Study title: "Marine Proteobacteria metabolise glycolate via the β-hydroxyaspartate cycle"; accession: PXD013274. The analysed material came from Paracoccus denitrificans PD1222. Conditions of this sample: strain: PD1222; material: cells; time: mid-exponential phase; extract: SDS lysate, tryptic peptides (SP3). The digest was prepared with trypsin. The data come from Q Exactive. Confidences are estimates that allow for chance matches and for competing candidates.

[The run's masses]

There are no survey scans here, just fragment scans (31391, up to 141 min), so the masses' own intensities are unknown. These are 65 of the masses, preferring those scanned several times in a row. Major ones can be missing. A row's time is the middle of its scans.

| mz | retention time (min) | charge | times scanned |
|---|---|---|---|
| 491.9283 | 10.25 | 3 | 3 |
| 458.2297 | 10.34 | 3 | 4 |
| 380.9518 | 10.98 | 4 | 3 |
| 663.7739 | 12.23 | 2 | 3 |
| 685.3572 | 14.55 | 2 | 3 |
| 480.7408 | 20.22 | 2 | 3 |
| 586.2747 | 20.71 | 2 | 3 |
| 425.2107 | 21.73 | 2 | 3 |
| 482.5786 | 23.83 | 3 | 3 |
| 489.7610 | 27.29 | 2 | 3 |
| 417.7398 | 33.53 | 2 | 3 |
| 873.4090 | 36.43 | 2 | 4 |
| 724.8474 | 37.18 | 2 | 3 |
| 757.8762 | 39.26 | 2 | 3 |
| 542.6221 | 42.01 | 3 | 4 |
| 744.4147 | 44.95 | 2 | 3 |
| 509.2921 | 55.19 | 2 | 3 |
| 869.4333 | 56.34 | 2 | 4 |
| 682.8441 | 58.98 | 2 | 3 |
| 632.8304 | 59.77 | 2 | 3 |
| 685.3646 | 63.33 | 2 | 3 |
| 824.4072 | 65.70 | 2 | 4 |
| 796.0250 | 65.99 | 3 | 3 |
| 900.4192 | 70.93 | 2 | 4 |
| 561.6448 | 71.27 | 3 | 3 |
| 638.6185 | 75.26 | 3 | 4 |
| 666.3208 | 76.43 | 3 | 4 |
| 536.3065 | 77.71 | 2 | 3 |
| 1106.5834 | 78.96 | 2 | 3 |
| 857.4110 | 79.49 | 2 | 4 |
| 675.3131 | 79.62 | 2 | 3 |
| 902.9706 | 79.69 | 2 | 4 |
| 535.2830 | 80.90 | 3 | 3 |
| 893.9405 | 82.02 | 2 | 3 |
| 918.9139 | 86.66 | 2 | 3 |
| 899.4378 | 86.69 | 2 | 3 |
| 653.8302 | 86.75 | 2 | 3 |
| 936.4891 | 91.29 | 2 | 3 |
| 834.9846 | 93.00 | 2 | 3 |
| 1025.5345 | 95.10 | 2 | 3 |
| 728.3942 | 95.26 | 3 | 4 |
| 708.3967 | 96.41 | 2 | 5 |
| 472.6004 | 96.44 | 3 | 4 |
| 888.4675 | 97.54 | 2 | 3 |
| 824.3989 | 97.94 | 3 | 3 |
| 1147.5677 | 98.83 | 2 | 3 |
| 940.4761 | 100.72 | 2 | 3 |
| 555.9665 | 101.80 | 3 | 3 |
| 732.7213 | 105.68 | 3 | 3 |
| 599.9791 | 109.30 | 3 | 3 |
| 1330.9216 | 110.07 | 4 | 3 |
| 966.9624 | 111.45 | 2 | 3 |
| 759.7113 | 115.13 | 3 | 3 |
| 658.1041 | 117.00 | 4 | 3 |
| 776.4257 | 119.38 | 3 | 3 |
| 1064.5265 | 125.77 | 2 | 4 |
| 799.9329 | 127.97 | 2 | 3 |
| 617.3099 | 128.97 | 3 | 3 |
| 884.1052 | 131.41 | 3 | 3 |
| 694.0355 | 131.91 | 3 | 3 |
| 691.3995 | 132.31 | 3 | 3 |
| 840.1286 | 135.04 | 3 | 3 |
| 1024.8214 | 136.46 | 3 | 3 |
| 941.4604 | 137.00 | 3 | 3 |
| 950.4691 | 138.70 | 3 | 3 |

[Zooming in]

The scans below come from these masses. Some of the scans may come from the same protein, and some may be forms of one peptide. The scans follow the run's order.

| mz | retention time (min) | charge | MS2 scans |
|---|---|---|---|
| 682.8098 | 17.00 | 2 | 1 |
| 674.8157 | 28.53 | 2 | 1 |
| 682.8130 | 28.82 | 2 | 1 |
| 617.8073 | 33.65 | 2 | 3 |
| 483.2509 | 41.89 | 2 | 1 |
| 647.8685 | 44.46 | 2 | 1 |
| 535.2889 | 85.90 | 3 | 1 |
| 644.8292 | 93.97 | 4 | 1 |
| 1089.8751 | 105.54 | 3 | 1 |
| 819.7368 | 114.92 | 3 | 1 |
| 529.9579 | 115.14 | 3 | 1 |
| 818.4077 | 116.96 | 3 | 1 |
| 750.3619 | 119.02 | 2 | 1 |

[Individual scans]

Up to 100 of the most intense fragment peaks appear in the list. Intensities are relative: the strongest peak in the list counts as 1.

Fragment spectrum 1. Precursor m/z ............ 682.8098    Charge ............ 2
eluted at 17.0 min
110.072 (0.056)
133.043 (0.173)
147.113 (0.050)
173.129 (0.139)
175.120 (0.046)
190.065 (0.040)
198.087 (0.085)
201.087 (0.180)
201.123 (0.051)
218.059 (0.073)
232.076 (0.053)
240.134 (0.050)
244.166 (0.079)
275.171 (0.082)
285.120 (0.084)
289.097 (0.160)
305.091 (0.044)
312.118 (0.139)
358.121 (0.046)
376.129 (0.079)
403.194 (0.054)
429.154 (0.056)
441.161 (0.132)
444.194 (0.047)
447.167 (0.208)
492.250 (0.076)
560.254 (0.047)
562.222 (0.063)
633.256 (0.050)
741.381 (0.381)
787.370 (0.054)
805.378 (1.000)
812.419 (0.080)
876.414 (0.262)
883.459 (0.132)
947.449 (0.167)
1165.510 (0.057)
Peaks accounted for:
147.113 y1
244.166 y2
492.250 y4
805.378 y7
403.194 y7^2
876.414 y8
947.449 y9
201.123 b2
560.254 b6
741.381 y7-CH4SO
787.370 y7-H2O
812.419 y8-CH4SO
883.459 y9-CH4SO
240.134 b3-H2O
173.129 a2
190.065 int. GC[Carbamidomethyl]-CO
218.059 int. GC[Carbamidomethyl]
232.076 int. C[Carbamidomethyl]A
289.097 int. GC[Carbamidomethyl]A
305.091 int. SGC[Carbamidomethyl]
376.129 int. SGC[Carbamidomethyl]A
562.222 int. PTDTM[Oxidation]
133.043 imm C(cam)
Best hit: LSGC[Carbamidomethyl]AAPTDTM[Oxidation]PK (prob. 99%)

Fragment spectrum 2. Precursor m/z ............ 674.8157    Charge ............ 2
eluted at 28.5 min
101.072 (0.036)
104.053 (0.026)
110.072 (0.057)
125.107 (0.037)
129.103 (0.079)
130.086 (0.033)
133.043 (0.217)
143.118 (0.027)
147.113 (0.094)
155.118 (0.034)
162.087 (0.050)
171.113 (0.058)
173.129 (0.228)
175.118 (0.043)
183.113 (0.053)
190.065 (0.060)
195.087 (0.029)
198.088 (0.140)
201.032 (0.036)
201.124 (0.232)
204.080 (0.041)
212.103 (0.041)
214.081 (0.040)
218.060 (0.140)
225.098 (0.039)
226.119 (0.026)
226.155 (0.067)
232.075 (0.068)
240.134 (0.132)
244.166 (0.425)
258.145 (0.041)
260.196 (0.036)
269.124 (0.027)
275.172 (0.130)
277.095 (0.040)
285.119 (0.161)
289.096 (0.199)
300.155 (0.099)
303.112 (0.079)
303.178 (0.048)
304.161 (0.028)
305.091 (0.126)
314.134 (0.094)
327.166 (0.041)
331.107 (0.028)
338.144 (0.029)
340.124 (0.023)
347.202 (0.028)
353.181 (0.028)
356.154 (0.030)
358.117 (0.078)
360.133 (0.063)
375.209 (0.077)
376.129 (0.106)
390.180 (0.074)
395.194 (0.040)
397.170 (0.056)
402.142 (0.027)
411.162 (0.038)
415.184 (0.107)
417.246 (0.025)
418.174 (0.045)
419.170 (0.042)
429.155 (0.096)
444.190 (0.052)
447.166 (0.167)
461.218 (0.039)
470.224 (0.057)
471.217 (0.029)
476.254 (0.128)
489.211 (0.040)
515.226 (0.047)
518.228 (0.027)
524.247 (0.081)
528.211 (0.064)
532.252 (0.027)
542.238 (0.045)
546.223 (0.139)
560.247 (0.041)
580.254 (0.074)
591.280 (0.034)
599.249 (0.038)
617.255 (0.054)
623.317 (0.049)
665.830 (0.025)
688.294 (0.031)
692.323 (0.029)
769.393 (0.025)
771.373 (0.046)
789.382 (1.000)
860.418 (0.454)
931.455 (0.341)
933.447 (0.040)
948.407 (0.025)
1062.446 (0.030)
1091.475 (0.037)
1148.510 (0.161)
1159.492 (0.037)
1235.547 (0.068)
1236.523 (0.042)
Compared with scan 1, the neutral mass is about 15.99 Da lighter. Recurring here: that scan's b2, b6, y1 and y2. Moved by the same mass, divided by the ion's charge: scan 1's y4 to 476.254, y7 to 789.382, y7^2 to 395.194, y8 to 860.418, y9 to 931.455.
Peaks accounted for:
147.113 y1
244.166 y2
375.209 y3
476.254 y4
591.280 y5
692.323 y6
789.382 y7
395.194 y7^2
860.418 y8
931.455 y9
1091.475 y10
1148.510 y11
1235.547 y12
201.124 b2
258.145 b3
418.174 b4
489.211 b5
560.247 b6
129.103 y1-H2O
130.086 y1-NH3
226.155 y2-H2O
771.373 y7-H2O
183.113 b2-H2O
240.134 b3-H2O
542.238 b6-H2O
173.129 a2
390.180 a4
461.218 a5
532.252 a6
190.065 int. GC[Carbamidomethyl]-CO
204.080 int. C[Carbamidomethyl]A-CO
218.060 int. GC[Carbamidomethyl]
232.075 int. C[Carbamidomethyl]A
289.096 int. GC[Carbamidomethyl]A
303.112 int. C[Carbamidomethyl]AA
305.091 int. SGC[Carbamidomethyl]
314.134 int. PTD
360.133 int. GC[Carbamidomethyl]AA
376.129 int. SGC[Carbamidomethyl]A
415.184 int. PTDT
546.223 int. PTDTM
104.053 imm M
133.043 imm C(cam)
Best hit: LSGC[Carbamidomethyl]AAPTDTMPK (prob. 99%)

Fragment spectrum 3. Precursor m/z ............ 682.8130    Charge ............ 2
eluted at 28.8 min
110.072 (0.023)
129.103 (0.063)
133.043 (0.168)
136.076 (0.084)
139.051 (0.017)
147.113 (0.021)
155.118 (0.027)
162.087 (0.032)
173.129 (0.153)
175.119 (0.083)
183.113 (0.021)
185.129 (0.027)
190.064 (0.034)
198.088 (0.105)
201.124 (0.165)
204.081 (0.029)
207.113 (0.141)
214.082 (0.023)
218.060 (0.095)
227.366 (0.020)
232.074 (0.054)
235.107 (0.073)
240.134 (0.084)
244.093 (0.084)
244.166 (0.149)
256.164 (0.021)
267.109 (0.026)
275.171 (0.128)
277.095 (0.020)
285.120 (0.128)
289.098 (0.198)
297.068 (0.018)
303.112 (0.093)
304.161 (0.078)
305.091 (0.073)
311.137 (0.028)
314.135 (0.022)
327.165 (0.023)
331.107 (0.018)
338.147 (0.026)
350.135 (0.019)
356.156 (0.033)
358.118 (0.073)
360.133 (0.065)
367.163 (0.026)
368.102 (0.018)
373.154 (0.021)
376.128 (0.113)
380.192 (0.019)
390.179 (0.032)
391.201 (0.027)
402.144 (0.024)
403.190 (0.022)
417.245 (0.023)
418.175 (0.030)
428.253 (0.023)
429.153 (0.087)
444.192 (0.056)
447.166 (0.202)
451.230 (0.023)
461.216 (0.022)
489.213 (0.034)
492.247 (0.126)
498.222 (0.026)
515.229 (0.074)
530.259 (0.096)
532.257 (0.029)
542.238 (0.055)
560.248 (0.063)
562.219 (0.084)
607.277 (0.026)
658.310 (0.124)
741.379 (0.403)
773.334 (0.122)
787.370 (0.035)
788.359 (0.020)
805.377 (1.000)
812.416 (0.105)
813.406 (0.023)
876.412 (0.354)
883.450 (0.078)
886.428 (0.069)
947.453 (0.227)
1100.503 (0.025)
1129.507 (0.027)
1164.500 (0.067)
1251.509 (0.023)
The same precursor as scan 1, but 12 min later. The peaks in common include that scan's b6, y1, y2, y4, y7, y7^2, y8 and y9.
Peaks accounted for:
147.113 y1
244.166 y2
391.201 y3
492.247 y4
607.277 y5
805.377 y7
403.190 y7^2
876.412 y8
947.453 y9
1164.500 y11
201.124 b2
418.175 b4
489.213 b5
560.248 b6
129.103 y1-H2O
428.253 y4-CH4SO
741.379 y7-CH4SO
787.370 y7-H2O
812.416 y8-CH4SO
883.450 y9-CH4SO
1100.503 y11-CH4SO
183.113 b2-H2O
240.134 b3-H2O
542.238 b6-H2O
173.129 a2
390.179 a4
461.216 a5
532.257 a6
289.098 int. GC[Carbamidomethyl]A
303.112 int. C[Carbamidomethyl]AA
305.091 int. SGC[Carbamidomethyl]
314.135 int. PTD
360.133 int. GC[Carbamidomethyl]AA
376.128 int. SGC[Carbamidomethyl]A
562.219 int. PTDTM[Oxidation]
133.043 imm C(cam)
Best hit: LSGC[Carbamidomethyl]AAPTDTM[Oxidation]PK (prob. 99%)
Probable co-eluting peptide: AYDQIDGAPEER (2+), giving y1 175.119, b2 235.107, y2 304.161, b3 350.135, y4 530.259, y8 886.428, y10 1129.507

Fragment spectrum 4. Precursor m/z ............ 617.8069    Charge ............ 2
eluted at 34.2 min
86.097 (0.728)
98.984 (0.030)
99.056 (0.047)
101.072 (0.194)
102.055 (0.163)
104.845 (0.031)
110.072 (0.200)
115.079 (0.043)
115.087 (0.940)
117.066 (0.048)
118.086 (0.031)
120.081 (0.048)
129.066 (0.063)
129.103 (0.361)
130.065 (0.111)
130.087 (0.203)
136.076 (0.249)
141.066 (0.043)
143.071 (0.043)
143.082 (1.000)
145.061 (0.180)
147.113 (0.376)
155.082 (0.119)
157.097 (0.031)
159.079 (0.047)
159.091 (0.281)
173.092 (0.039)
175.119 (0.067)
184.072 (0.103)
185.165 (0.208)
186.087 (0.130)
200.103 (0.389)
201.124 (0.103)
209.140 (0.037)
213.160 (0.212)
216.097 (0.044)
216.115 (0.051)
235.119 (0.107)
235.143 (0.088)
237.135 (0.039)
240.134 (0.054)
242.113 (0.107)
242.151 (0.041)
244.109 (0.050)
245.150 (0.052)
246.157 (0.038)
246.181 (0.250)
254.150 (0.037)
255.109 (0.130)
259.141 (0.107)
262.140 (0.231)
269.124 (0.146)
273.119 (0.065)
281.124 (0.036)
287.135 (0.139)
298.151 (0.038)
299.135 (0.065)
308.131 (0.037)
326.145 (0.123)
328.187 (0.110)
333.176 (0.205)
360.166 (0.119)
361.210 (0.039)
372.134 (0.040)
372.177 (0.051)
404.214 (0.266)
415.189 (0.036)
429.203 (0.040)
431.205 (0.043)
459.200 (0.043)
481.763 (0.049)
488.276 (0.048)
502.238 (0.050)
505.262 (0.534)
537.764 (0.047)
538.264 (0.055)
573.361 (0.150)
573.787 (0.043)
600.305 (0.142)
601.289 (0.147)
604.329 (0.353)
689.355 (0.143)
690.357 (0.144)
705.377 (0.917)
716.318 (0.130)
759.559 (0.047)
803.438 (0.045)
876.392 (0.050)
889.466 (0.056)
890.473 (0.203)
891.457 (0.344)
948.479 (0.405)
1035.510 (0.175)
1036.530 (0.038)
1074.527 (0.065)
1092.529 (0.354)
Peaks accounted for:
147.113 y1
262.140 y2
333.176 y3
404.214 y4
505.262 y5
604.329 y6
705.377 y7
891.457 y8
948.479 y9
1035.510 y10
1092.529 y11
143.082 b2
200.103 b3
287.135 b4
129.103 y1-H2O
130.087 y1-NH3
1074.527 y11-H2O
537.764 y11-H2O^2
269.124 b4-H2O
326.145 b5-H2O
115.087 a2
259.141 a4
101.072 int. AG-CO
117.066 int. GS-CO
129.066 int. AG
145.061 int. GS
155.082 int. TA-H2O
173.092 int. TA
201.124 int. TV
216.097 int. AGS
216.115 int. GW-CO
244.109 int. GW
273.119 int. AGSG
159.091 imm W
538.264 y11-H2O^2 13C
Best hit: AAGSGWTVTAADK (prob. 99%)

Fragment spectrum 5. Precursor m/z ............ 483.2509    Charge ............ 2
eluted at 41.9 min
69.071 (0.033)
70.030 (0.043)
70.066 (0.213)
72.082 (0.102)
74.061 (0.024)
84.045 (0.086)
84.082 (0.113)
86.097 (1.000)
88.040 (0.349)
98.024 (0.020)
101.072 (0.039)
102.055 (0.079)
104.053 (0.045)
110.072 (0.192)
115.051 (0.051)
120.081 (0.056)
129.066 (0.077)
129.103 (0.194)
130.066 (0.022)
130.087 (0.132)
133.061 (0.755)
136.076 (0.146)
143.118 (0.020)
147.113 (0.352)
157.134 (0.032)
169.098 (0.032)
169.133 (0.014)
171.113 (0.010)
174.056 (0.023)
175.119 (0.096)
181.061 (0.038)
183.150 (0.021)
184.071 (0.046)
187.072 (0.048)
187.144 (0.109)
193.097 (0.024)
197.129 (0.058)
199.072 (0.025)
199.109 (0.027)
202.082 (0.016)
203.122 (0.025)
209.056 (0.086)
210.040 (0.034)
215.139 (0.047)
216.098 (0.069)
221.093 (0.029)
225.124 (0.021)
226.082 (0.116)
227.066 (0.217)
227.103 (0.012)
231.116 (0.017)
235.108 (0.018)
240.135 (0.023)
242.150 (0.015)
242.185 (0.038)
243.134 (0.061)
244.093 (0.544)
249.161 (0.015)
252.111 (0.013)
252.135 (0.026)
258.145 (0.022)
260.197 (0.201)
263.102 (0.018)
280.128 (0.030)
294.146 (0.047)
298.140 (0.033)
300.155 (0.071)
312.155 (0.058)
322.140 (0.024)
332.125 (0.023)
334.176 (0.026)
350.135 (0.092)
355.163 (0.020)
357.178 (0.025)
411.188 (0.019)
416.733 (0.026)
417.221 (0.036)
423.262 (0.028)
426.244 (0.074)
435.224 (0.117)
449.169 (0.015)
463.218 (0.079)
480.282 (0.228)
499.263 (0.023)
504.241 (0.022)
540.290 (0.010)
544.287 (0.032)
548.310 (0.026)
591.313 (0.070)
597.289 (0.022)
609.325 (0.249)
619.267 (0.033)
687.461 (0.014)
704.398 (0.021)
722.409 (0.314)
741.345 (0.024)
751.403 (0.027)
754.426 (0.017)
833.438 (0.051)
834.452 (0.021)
Peaks accounted for:
147.113 y1
260.197 y2
423.262 y3
480.282 y4
609.325 y5
722.409 y6
244.093 b2
357.178 b3
129.103 y1-H2O
130.087 y1-NH3
242.185 y2-H2O
591.313 y5-H2O
704.398 y6-H2O
833.438 y7-NH3
416.733 y7-H2O^2
417.221 y7-NH3^2
226.082 b2-H2O
227.066 b2-NH3
88.040 a1
216.098 a2
187.072 int. EG
193.097 int. GY-CO
215.139 int. LE-CO
221.093 int. GY
225.124 int. LE-H2O
242.150 int. QL
243.134 int. LE
300.155 int. LEG
332.125 int. EGY-H2O
334.176 int. GYI
350.135 int. EGY
463.218 int. LEGY
84.045 imm E-H2O
84.082 imm K-NH3
86.097 imm L/I
101.072 imm Q
102.055 imm E
136.076 imm Y
Best hit: DQLEGYIK (prob. 99%)

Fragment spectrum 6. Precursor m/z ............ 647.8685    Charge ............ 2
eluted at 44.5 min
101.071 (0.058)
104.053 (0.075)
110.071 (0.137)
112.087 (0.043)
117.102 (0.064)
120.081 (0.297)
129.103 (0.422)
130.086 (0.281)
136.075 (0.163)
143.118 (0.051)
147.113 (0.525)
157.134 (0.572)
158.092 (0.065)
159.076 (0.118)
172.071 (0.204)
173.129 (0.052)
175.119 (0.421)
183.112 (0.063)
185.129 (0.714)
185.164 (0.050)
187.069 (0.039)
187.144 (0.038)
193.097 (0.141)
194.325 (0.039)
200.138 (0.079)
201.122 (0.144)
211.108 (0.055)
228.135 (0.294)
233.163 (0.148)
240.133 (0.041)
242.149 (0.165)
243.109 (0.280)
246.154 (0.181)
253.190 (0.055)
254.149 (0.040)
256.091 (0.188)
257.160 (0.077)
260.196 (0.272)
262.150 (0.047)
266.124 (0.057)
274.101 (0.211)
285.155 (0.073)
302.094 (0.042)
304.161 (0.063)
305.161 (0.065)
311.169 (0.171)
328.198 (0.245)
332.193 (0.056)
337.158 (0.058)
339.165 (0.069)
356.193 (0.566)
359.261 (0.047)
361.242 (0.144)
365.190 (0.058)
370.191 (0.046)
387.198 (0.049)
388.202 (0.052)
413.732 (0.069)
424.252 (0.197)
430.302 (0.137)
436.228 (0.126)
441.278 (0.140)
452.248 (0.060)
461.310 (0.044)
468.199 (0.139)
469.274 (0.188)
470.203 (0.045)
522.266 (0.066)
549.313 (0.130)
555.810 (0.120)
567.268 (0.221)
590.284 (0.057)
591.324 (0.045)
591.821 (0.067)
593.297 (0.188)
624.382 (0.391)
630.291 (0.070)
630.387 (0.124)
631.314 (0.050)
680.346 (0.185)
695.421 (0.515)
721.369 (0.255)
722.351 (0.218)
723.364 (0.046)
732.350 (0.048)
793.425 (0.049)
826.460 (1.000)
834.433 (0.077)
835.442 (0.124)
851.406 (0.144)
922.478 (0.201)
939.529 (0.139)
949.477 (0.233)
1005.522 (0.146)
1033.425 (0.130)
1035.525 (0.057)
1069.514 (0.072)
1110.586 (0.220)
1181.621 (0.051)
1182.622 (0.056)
Peaks accounted for:
147.113 y1
260.196 y2
359.261 y3
430.302 y4
624.382 y6
695.421 y7
826.460 y8
413.732 y8^2
939.529 y9
555.810 y11^2
591.324 y12^2
185.129 b2
242.149 b3
356.193 b4
469.274 b5
1035.525 b11
129.103 y1-H2O
130.086 y1-NH3
339.165 b4-NH3
452.248 b5-NH3
157.134 a2
328.198 a4
441.278 a5
243.109 int. AGN
266.124 int. AGH
285.155 int. GNI
365.190 int. GHAV
104.053 imm M
110.071 imm H
Best hit: LAGNIMAGHAVIK (prob. 99%)

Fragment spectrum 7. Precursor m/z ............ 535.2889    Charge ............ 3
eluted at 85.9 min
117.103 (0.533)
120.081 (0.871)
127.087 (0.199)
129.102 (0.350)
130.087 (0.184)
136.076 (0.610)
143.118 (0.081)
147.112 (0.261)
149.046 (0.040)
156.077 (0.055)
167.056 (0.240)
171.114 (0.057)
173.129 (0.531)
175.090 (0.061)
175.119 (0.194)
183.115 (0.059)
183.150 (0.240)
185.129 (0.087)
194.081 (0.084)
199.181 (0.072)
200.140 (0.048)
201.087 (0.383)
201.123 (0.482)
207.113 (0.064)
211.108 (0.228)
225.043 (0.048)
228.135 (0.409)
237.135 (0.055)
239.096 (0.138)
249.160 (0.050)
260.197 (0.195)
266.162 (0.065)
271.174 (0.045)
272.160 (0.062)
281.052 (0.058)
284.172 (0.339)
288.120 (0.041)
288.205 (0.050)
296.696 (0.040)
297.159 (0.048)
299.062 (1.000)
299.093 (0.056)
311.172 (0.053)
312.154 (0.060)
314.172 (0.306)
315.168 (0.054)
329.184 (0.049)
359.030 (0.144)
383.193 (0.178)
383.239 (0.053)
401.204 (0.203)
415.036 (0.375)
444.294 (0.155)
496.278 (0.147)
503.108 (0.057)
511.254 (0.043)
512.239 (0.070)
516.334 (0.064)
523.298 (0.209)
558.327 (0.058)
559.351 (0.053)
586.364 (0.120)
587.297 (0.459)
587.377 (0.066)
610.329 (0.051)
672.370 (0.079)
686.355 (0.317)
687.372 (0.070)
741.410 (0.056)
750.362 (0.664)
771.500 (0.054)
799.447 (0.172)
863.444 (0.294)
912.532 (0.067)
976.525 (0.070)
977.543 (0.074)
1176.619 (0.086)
Peaks accounted for:
147.112 y1
284.172 y2
383.239 y3
587.297 y5
750.362 y6
863.444 y7
976.525 y8
1176.619 y10
228.135 b2
315.168 b3
741.410 b7
129.102 y1-H2O
130.087 y1-NH3
266.162 y2-H2O
523.298 y5-CH4SO
799.447 y7-CH4SO
912.532 y8-CH4SO
211.108 b2-NH3
297.159 b3-H2O
610.329 b6-H2O
200.140 a2
272.160 int. SIA
311.172 int. QSI-H2O
314.172 int. IAE
329.184 int. QSI
401.204 int. SIAE
136.076 imm Y
Best hit: VQSIAELLYGM[Oxidation]VHK (prob. 99%)

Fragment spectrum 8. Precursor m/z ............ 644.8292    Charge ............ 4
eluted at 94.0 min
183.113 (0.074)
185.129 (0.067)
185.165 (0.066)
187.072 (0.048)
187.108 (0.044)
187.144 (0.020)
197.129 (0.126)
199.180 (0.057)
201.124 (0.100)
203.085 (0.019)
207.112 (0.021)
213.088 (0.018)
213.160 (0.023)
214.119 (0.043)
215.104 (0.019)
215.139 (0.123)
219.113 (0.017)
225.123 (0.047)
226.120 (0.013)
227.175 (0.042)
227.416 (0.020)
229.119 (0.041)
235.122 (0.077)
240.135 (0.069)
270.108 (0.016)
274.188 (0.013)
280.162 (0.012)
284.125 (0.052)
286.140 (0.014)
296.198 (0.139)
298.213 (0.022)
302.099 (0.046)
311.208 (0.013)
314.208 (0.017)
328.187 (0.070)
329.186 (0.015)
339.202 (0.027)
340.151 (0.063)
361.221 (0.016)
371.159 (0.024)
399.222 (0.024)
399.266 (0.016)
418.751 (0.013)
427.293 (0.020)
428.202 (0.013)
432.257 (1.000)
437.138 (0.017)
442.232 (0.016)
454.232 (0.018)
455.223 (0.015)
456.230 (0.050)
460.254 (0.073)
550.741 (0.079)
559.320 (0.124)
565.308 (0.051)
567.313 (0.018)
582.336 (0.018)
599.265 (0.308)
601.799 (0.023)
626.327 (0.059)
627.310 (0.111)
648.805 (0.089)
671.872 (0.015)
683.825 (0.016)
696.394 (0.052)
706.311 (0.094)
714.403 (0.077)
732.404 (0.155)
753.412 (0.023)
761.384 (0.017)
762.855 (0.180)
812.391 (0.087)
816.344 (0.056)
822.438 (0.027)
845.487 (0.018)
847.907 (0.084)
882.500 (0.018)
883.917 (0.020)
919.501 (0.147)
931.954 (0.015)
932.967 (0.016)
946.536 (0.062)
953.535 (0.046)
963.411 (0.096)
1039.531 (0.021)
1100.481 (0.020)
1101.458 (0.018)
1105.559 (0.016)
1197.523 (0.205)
Peaks accounted for:
456.230 y4
816.344 y7
963.411 y8
550.741 y9^2
1197.523 y10
599.265 y10^2
648.805 y11^2
706.311 y12^2
762.855 y13^2
812.391 y14^2
847.907 y15^2
931.954 y17^2
201.124 b2
314.208 b3
427.293 b4
714.403 b7
882.500 b9
953.535 b10
183.113 b2-H2O
296.198 b3-H2O
696.394 b7-H2O
240.135 int. PAA
284.125 int. DPA
298.213 int. LLA
328.187 int. VID
339.202 int. PAAV
399.222 int. AVID
567.313 int. PAAVID
Best hit: VTLLATDPAAVIDVPHFC[Carbamidomethyl]AESGHR (prob. 99%)

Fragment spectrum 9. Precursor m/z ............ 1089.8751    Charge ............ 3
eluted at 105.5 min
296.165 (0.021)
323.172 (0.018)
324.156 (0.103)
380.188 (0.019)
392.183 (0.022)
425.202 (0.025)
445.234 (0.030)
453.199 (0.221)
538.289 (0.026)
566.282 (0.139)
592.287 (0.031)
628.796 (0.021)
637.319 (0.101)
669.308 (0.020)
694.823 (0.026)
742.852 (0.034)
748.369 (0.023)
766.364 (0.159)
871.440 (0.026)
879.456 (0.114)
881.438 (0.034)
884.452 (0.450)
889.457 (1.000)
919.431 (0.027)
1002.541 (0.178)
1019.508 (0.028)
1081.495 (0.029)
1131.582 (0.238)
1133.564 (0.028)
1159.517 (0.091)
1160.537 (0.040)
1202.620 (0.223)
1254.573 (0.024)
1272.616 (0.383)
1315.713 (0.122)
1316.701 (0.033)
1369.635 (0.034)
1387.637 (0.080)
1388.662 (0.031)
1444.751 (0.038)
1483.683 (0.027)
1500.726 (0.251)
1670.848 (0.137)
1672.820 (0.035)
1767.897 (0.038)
Peaks accounted for:
592.287 y5
889.457 y8
445.234 y8^2
1002.541 y9
1131.582 y10
1202.620 y11
1315.713 y12
1444.751 y13
1670.848 y15
1767.897 y16
884.452 y16^2
881.438 b9
1272.616 b12
1387.637 b13
1500.726 b14
871.440 y8-H2O
1369.635 b13-H2O
1483.683 b14-NH3
323.172 int. PGPA
324.156 int. PPE
392.183 int. DLY
453.199 int. PPEE
566.282 int. PPEEL
637.319 int. PPEELA
669.308 int. PEELAE
Best hit: IDPGPASDKDLYDLPPEELAEIPTVC[Carbamidomethyl]GSLR (prob. 90%)

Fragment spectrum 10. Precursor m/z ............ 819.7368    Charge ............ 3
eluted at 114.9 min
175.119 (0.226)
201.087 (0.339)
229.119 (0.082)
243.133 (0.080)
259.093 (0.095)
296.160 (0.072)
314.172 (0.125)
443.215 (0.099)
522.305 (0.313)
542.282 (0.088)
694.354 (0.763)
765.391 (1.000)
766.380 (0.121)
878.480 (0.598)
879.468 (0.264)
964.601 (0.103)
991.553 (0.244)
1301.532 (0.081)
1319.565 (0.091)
Peaks accounted for:
175.119 y1
522.305 y4
694.354 y6
765.391 y7
878.480 y8
991.553 y9
201.087 b2
314.172 b3
443.215 b4
1319.565 b11
296.160 b3-H2O
243.133 int. LE
259.093 int. EE
Best hit: EALEELEKDM[Oxidation]DFLLAGDVFTR (prob. 99%)

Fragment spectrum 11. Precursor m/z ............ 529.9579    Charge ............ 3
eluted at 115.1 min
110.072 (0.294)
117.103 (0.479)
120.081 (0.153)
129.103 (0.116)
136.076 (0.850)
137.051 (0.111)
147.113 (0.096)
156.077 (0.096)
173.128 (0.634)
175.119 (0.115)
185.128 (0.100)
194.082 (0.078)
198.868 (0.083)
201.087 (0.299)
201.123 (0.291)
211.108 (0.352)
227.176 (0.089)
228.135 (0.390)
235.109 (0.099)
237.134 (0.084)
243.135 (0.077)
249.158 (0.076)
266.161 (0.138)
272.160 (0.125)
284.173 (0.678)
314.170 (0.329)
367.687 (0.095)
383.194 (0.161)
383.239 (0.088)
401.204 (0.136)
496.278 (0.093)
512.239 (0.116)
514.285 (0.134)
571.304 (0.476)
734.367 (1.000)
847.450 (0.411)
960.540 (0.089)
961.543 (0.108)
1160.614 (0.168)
Relative to scan 7, this peptide measures about 15.99 Da lighter. Shared peaks include scan 7's b2, y1, y2 and y3. Shifted by that mass: scan 7's y5 to 571.304, y6 to 734.367, y7 to 847.450, y8 to 960.540, y10 to 1160.614.
Peaks accounted for:
147.113 y1
284.173 y2
383.239 y3
514.285 y4
571.304 y5
734.367 y6
367.687 y6^2
847.450 y7
960.540 y8
1160.614 y10
228.135 b2
129.103 y1-H2O
266.161 y2-H2O
211.108 b2-NH3
173.128 int. SI-CO
185.128 int. IA
201.087 int. AE
201.123 int. SI
227.176 int. LL
237.134 int. VH
243.135 int. EL
272.160 int. SIA
314.170 int. IAE
401.204 int. SIAE
110.072 imm H
136.076 imm Y
961.543 y8 13C
Best hit: VQSIAELLYGMVHK (prob. 99%)

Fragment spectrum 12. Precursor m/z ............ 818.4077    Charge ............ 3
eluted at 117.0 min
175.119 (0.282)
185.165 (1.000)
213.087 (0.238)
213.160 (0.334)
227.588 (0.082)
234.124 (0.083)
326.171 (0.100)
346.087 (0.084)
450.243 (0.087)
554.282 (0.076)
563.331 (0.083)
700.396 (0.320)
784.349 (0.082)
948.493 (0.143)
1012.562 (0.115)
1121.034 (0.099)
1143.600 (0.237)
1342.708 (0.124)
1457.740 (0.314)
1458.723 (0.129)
Peaks accounted for:
175.119 y1
450.243 y4
563.331 y5
700.396 y6
1012.562 y9
1143.600 y10
1342.708 y12
1457.740 y13
948.493 y17^2
1121.034 y20^2
213.160 b2
185.165 a2
213.087 int. DP
326.171 int. PDL
346.087 int. DDD
554.282 int. PDLLD
Best hit: LVDDDPDLLDAQMQALHLAGFR (prob. 90%)

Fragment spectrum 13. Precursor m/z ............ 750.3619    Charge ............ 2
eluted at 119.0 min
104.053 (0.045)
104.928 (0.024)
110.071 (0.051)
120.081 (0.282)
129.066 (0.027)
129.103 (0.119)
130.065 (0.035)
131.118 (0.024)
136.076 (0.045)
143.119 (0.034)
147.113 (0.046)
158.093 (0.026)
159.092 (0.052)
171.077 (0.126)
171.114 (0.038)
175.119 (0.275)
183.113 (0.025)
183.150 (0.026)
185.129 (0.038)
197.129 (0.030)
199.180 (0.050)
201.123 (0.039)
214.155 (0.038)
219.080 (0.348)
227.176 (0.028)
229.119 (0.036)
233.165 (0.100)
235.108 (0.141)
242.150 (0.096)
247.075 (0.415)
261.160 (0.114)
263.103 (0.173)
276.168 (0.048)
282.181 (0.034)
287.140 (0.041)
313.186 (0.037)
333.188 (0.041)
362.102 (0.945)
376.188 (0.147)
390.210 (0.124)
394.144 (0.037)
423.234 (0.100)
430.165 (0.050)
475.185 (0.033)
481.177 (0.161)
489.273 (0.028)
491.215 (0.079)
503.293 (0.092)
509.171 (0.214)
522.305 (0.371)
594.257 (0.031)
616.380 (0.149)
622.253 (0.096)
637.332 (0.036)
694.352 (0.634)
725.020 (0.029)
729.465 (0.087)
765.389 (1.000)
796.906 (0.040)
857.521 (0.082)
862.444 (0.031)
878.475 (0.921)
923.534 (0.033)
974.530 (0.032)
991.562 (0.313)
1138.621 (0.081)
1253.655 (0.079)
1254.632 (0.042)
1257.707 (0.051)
Against scan 10, the neutral mass is about 957.48 Da lighter. Recurring here: that scan's y1, y4, y6, y7, y8 and y9.
Peaks accounted for:
175.119 y1
276.168 y2
423.234 y3
522.305 y4
637.332 y5
694.352 y6
765.389 y7
878.475 y8
991.562 y9
1138.621 y10
1253.655 y11
247.075 b2
362.102 b3
509.171 b4
622.253 b5
158.093 y1-NH3
974.530 y9-NH3
219.080 a2
481.177 a4
594.257 a5
129.066 int. AG
185.129 int. LA
199.180 int. LL-CO
227.176 int. LL
233.165 int. FL-CO
235.108 int. DF-CO
242.150 int. LAG
261.160 int. FL
263.103 int. DF
376.188 int. DFL
394.144 int. MDF
489.273 int. DFLL
104.053 imm M
120.081 imm F
Best hit: DMDFLLAGDVFTR (prob. 99%)

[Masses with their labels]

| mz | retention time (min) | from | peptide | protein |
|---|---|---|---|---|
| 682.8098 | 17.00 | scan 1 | LSGC[Carbamidomethyl]AAPTDTM[Oxidation]PK | FHA domain containing protein (A1B9K3) |
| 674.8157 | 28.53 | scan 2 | LSGC[Carbamidomethyl]AAPTDTMPK | FHA domain containing protein (A1B9K3) |
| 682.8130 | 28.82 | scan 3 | LSGC[Carbamidomethyl]AAPTDTM[Oxidation]PK | FHA domain containing protein (A1B9K3) |
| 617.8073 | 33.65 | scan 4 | AAGSGWTVTAADK | FHA domain containing protein (A1B9K3) |
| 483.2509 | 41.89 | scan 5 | DQLEGYIK | Glutamine synthetase (A1BAI2) |
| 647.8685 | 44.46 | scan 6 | LAGNIMAGHAVIK | atpB |
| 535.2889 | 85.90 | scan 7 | VQSIAELLYGM[Oxidation]VHK | atpB |
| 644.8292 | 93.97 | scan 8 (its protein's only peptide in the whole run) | VTLLATDPAAVIDVPHFC[Carbamidomethyl]AESGHR | SirA family protein (A1B551) (rests on one peptide) |
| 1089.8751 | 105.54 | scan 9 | IDPGPASDKDLYDLPPEELAEIPTVC[Carbamidomethyl]GSLR | Glutamine synthetase (A1BAI2) |
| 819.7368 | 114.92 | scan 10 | EALEELEKDM[Oxidation]DFLLAGDVFTR | Glutamine synthetase (A1BAI2) |
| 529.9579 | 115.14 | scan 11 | VQSIAELLYGMVHK | atpB |
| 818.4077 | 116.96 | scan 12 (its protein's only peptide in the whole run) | LVDDDPDLLDAQMQALHLAGFR | Two component, sigma54 specific, transcriptional regulator, Fis family (A1BBD0) (rests on one peptide) |
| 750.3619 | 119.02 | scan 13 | DMDFLLAGDVFTR | Glutamine synthetase (A1BAI2) |

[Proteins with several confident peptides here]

- Scans 1, 2, 3 and 4: 2 peptides of FHA domain containing protein (Pden_4133, A1B9K3). These scans cover residues 72-84 and 149-161 of its 303 residues.
- Scans 5, 9, 10 and 13: 4 peptides of Glutamine synthetase (Pden_4462, A1BAI2). These scans cover residues 386-444 of its 468 residues.
- Scans 6, 7 and 11: 2 peptides of ATP synthase subunit a (atpB, A1B619). These scans cover residues 65-78 and 183-195 of its 248 residues.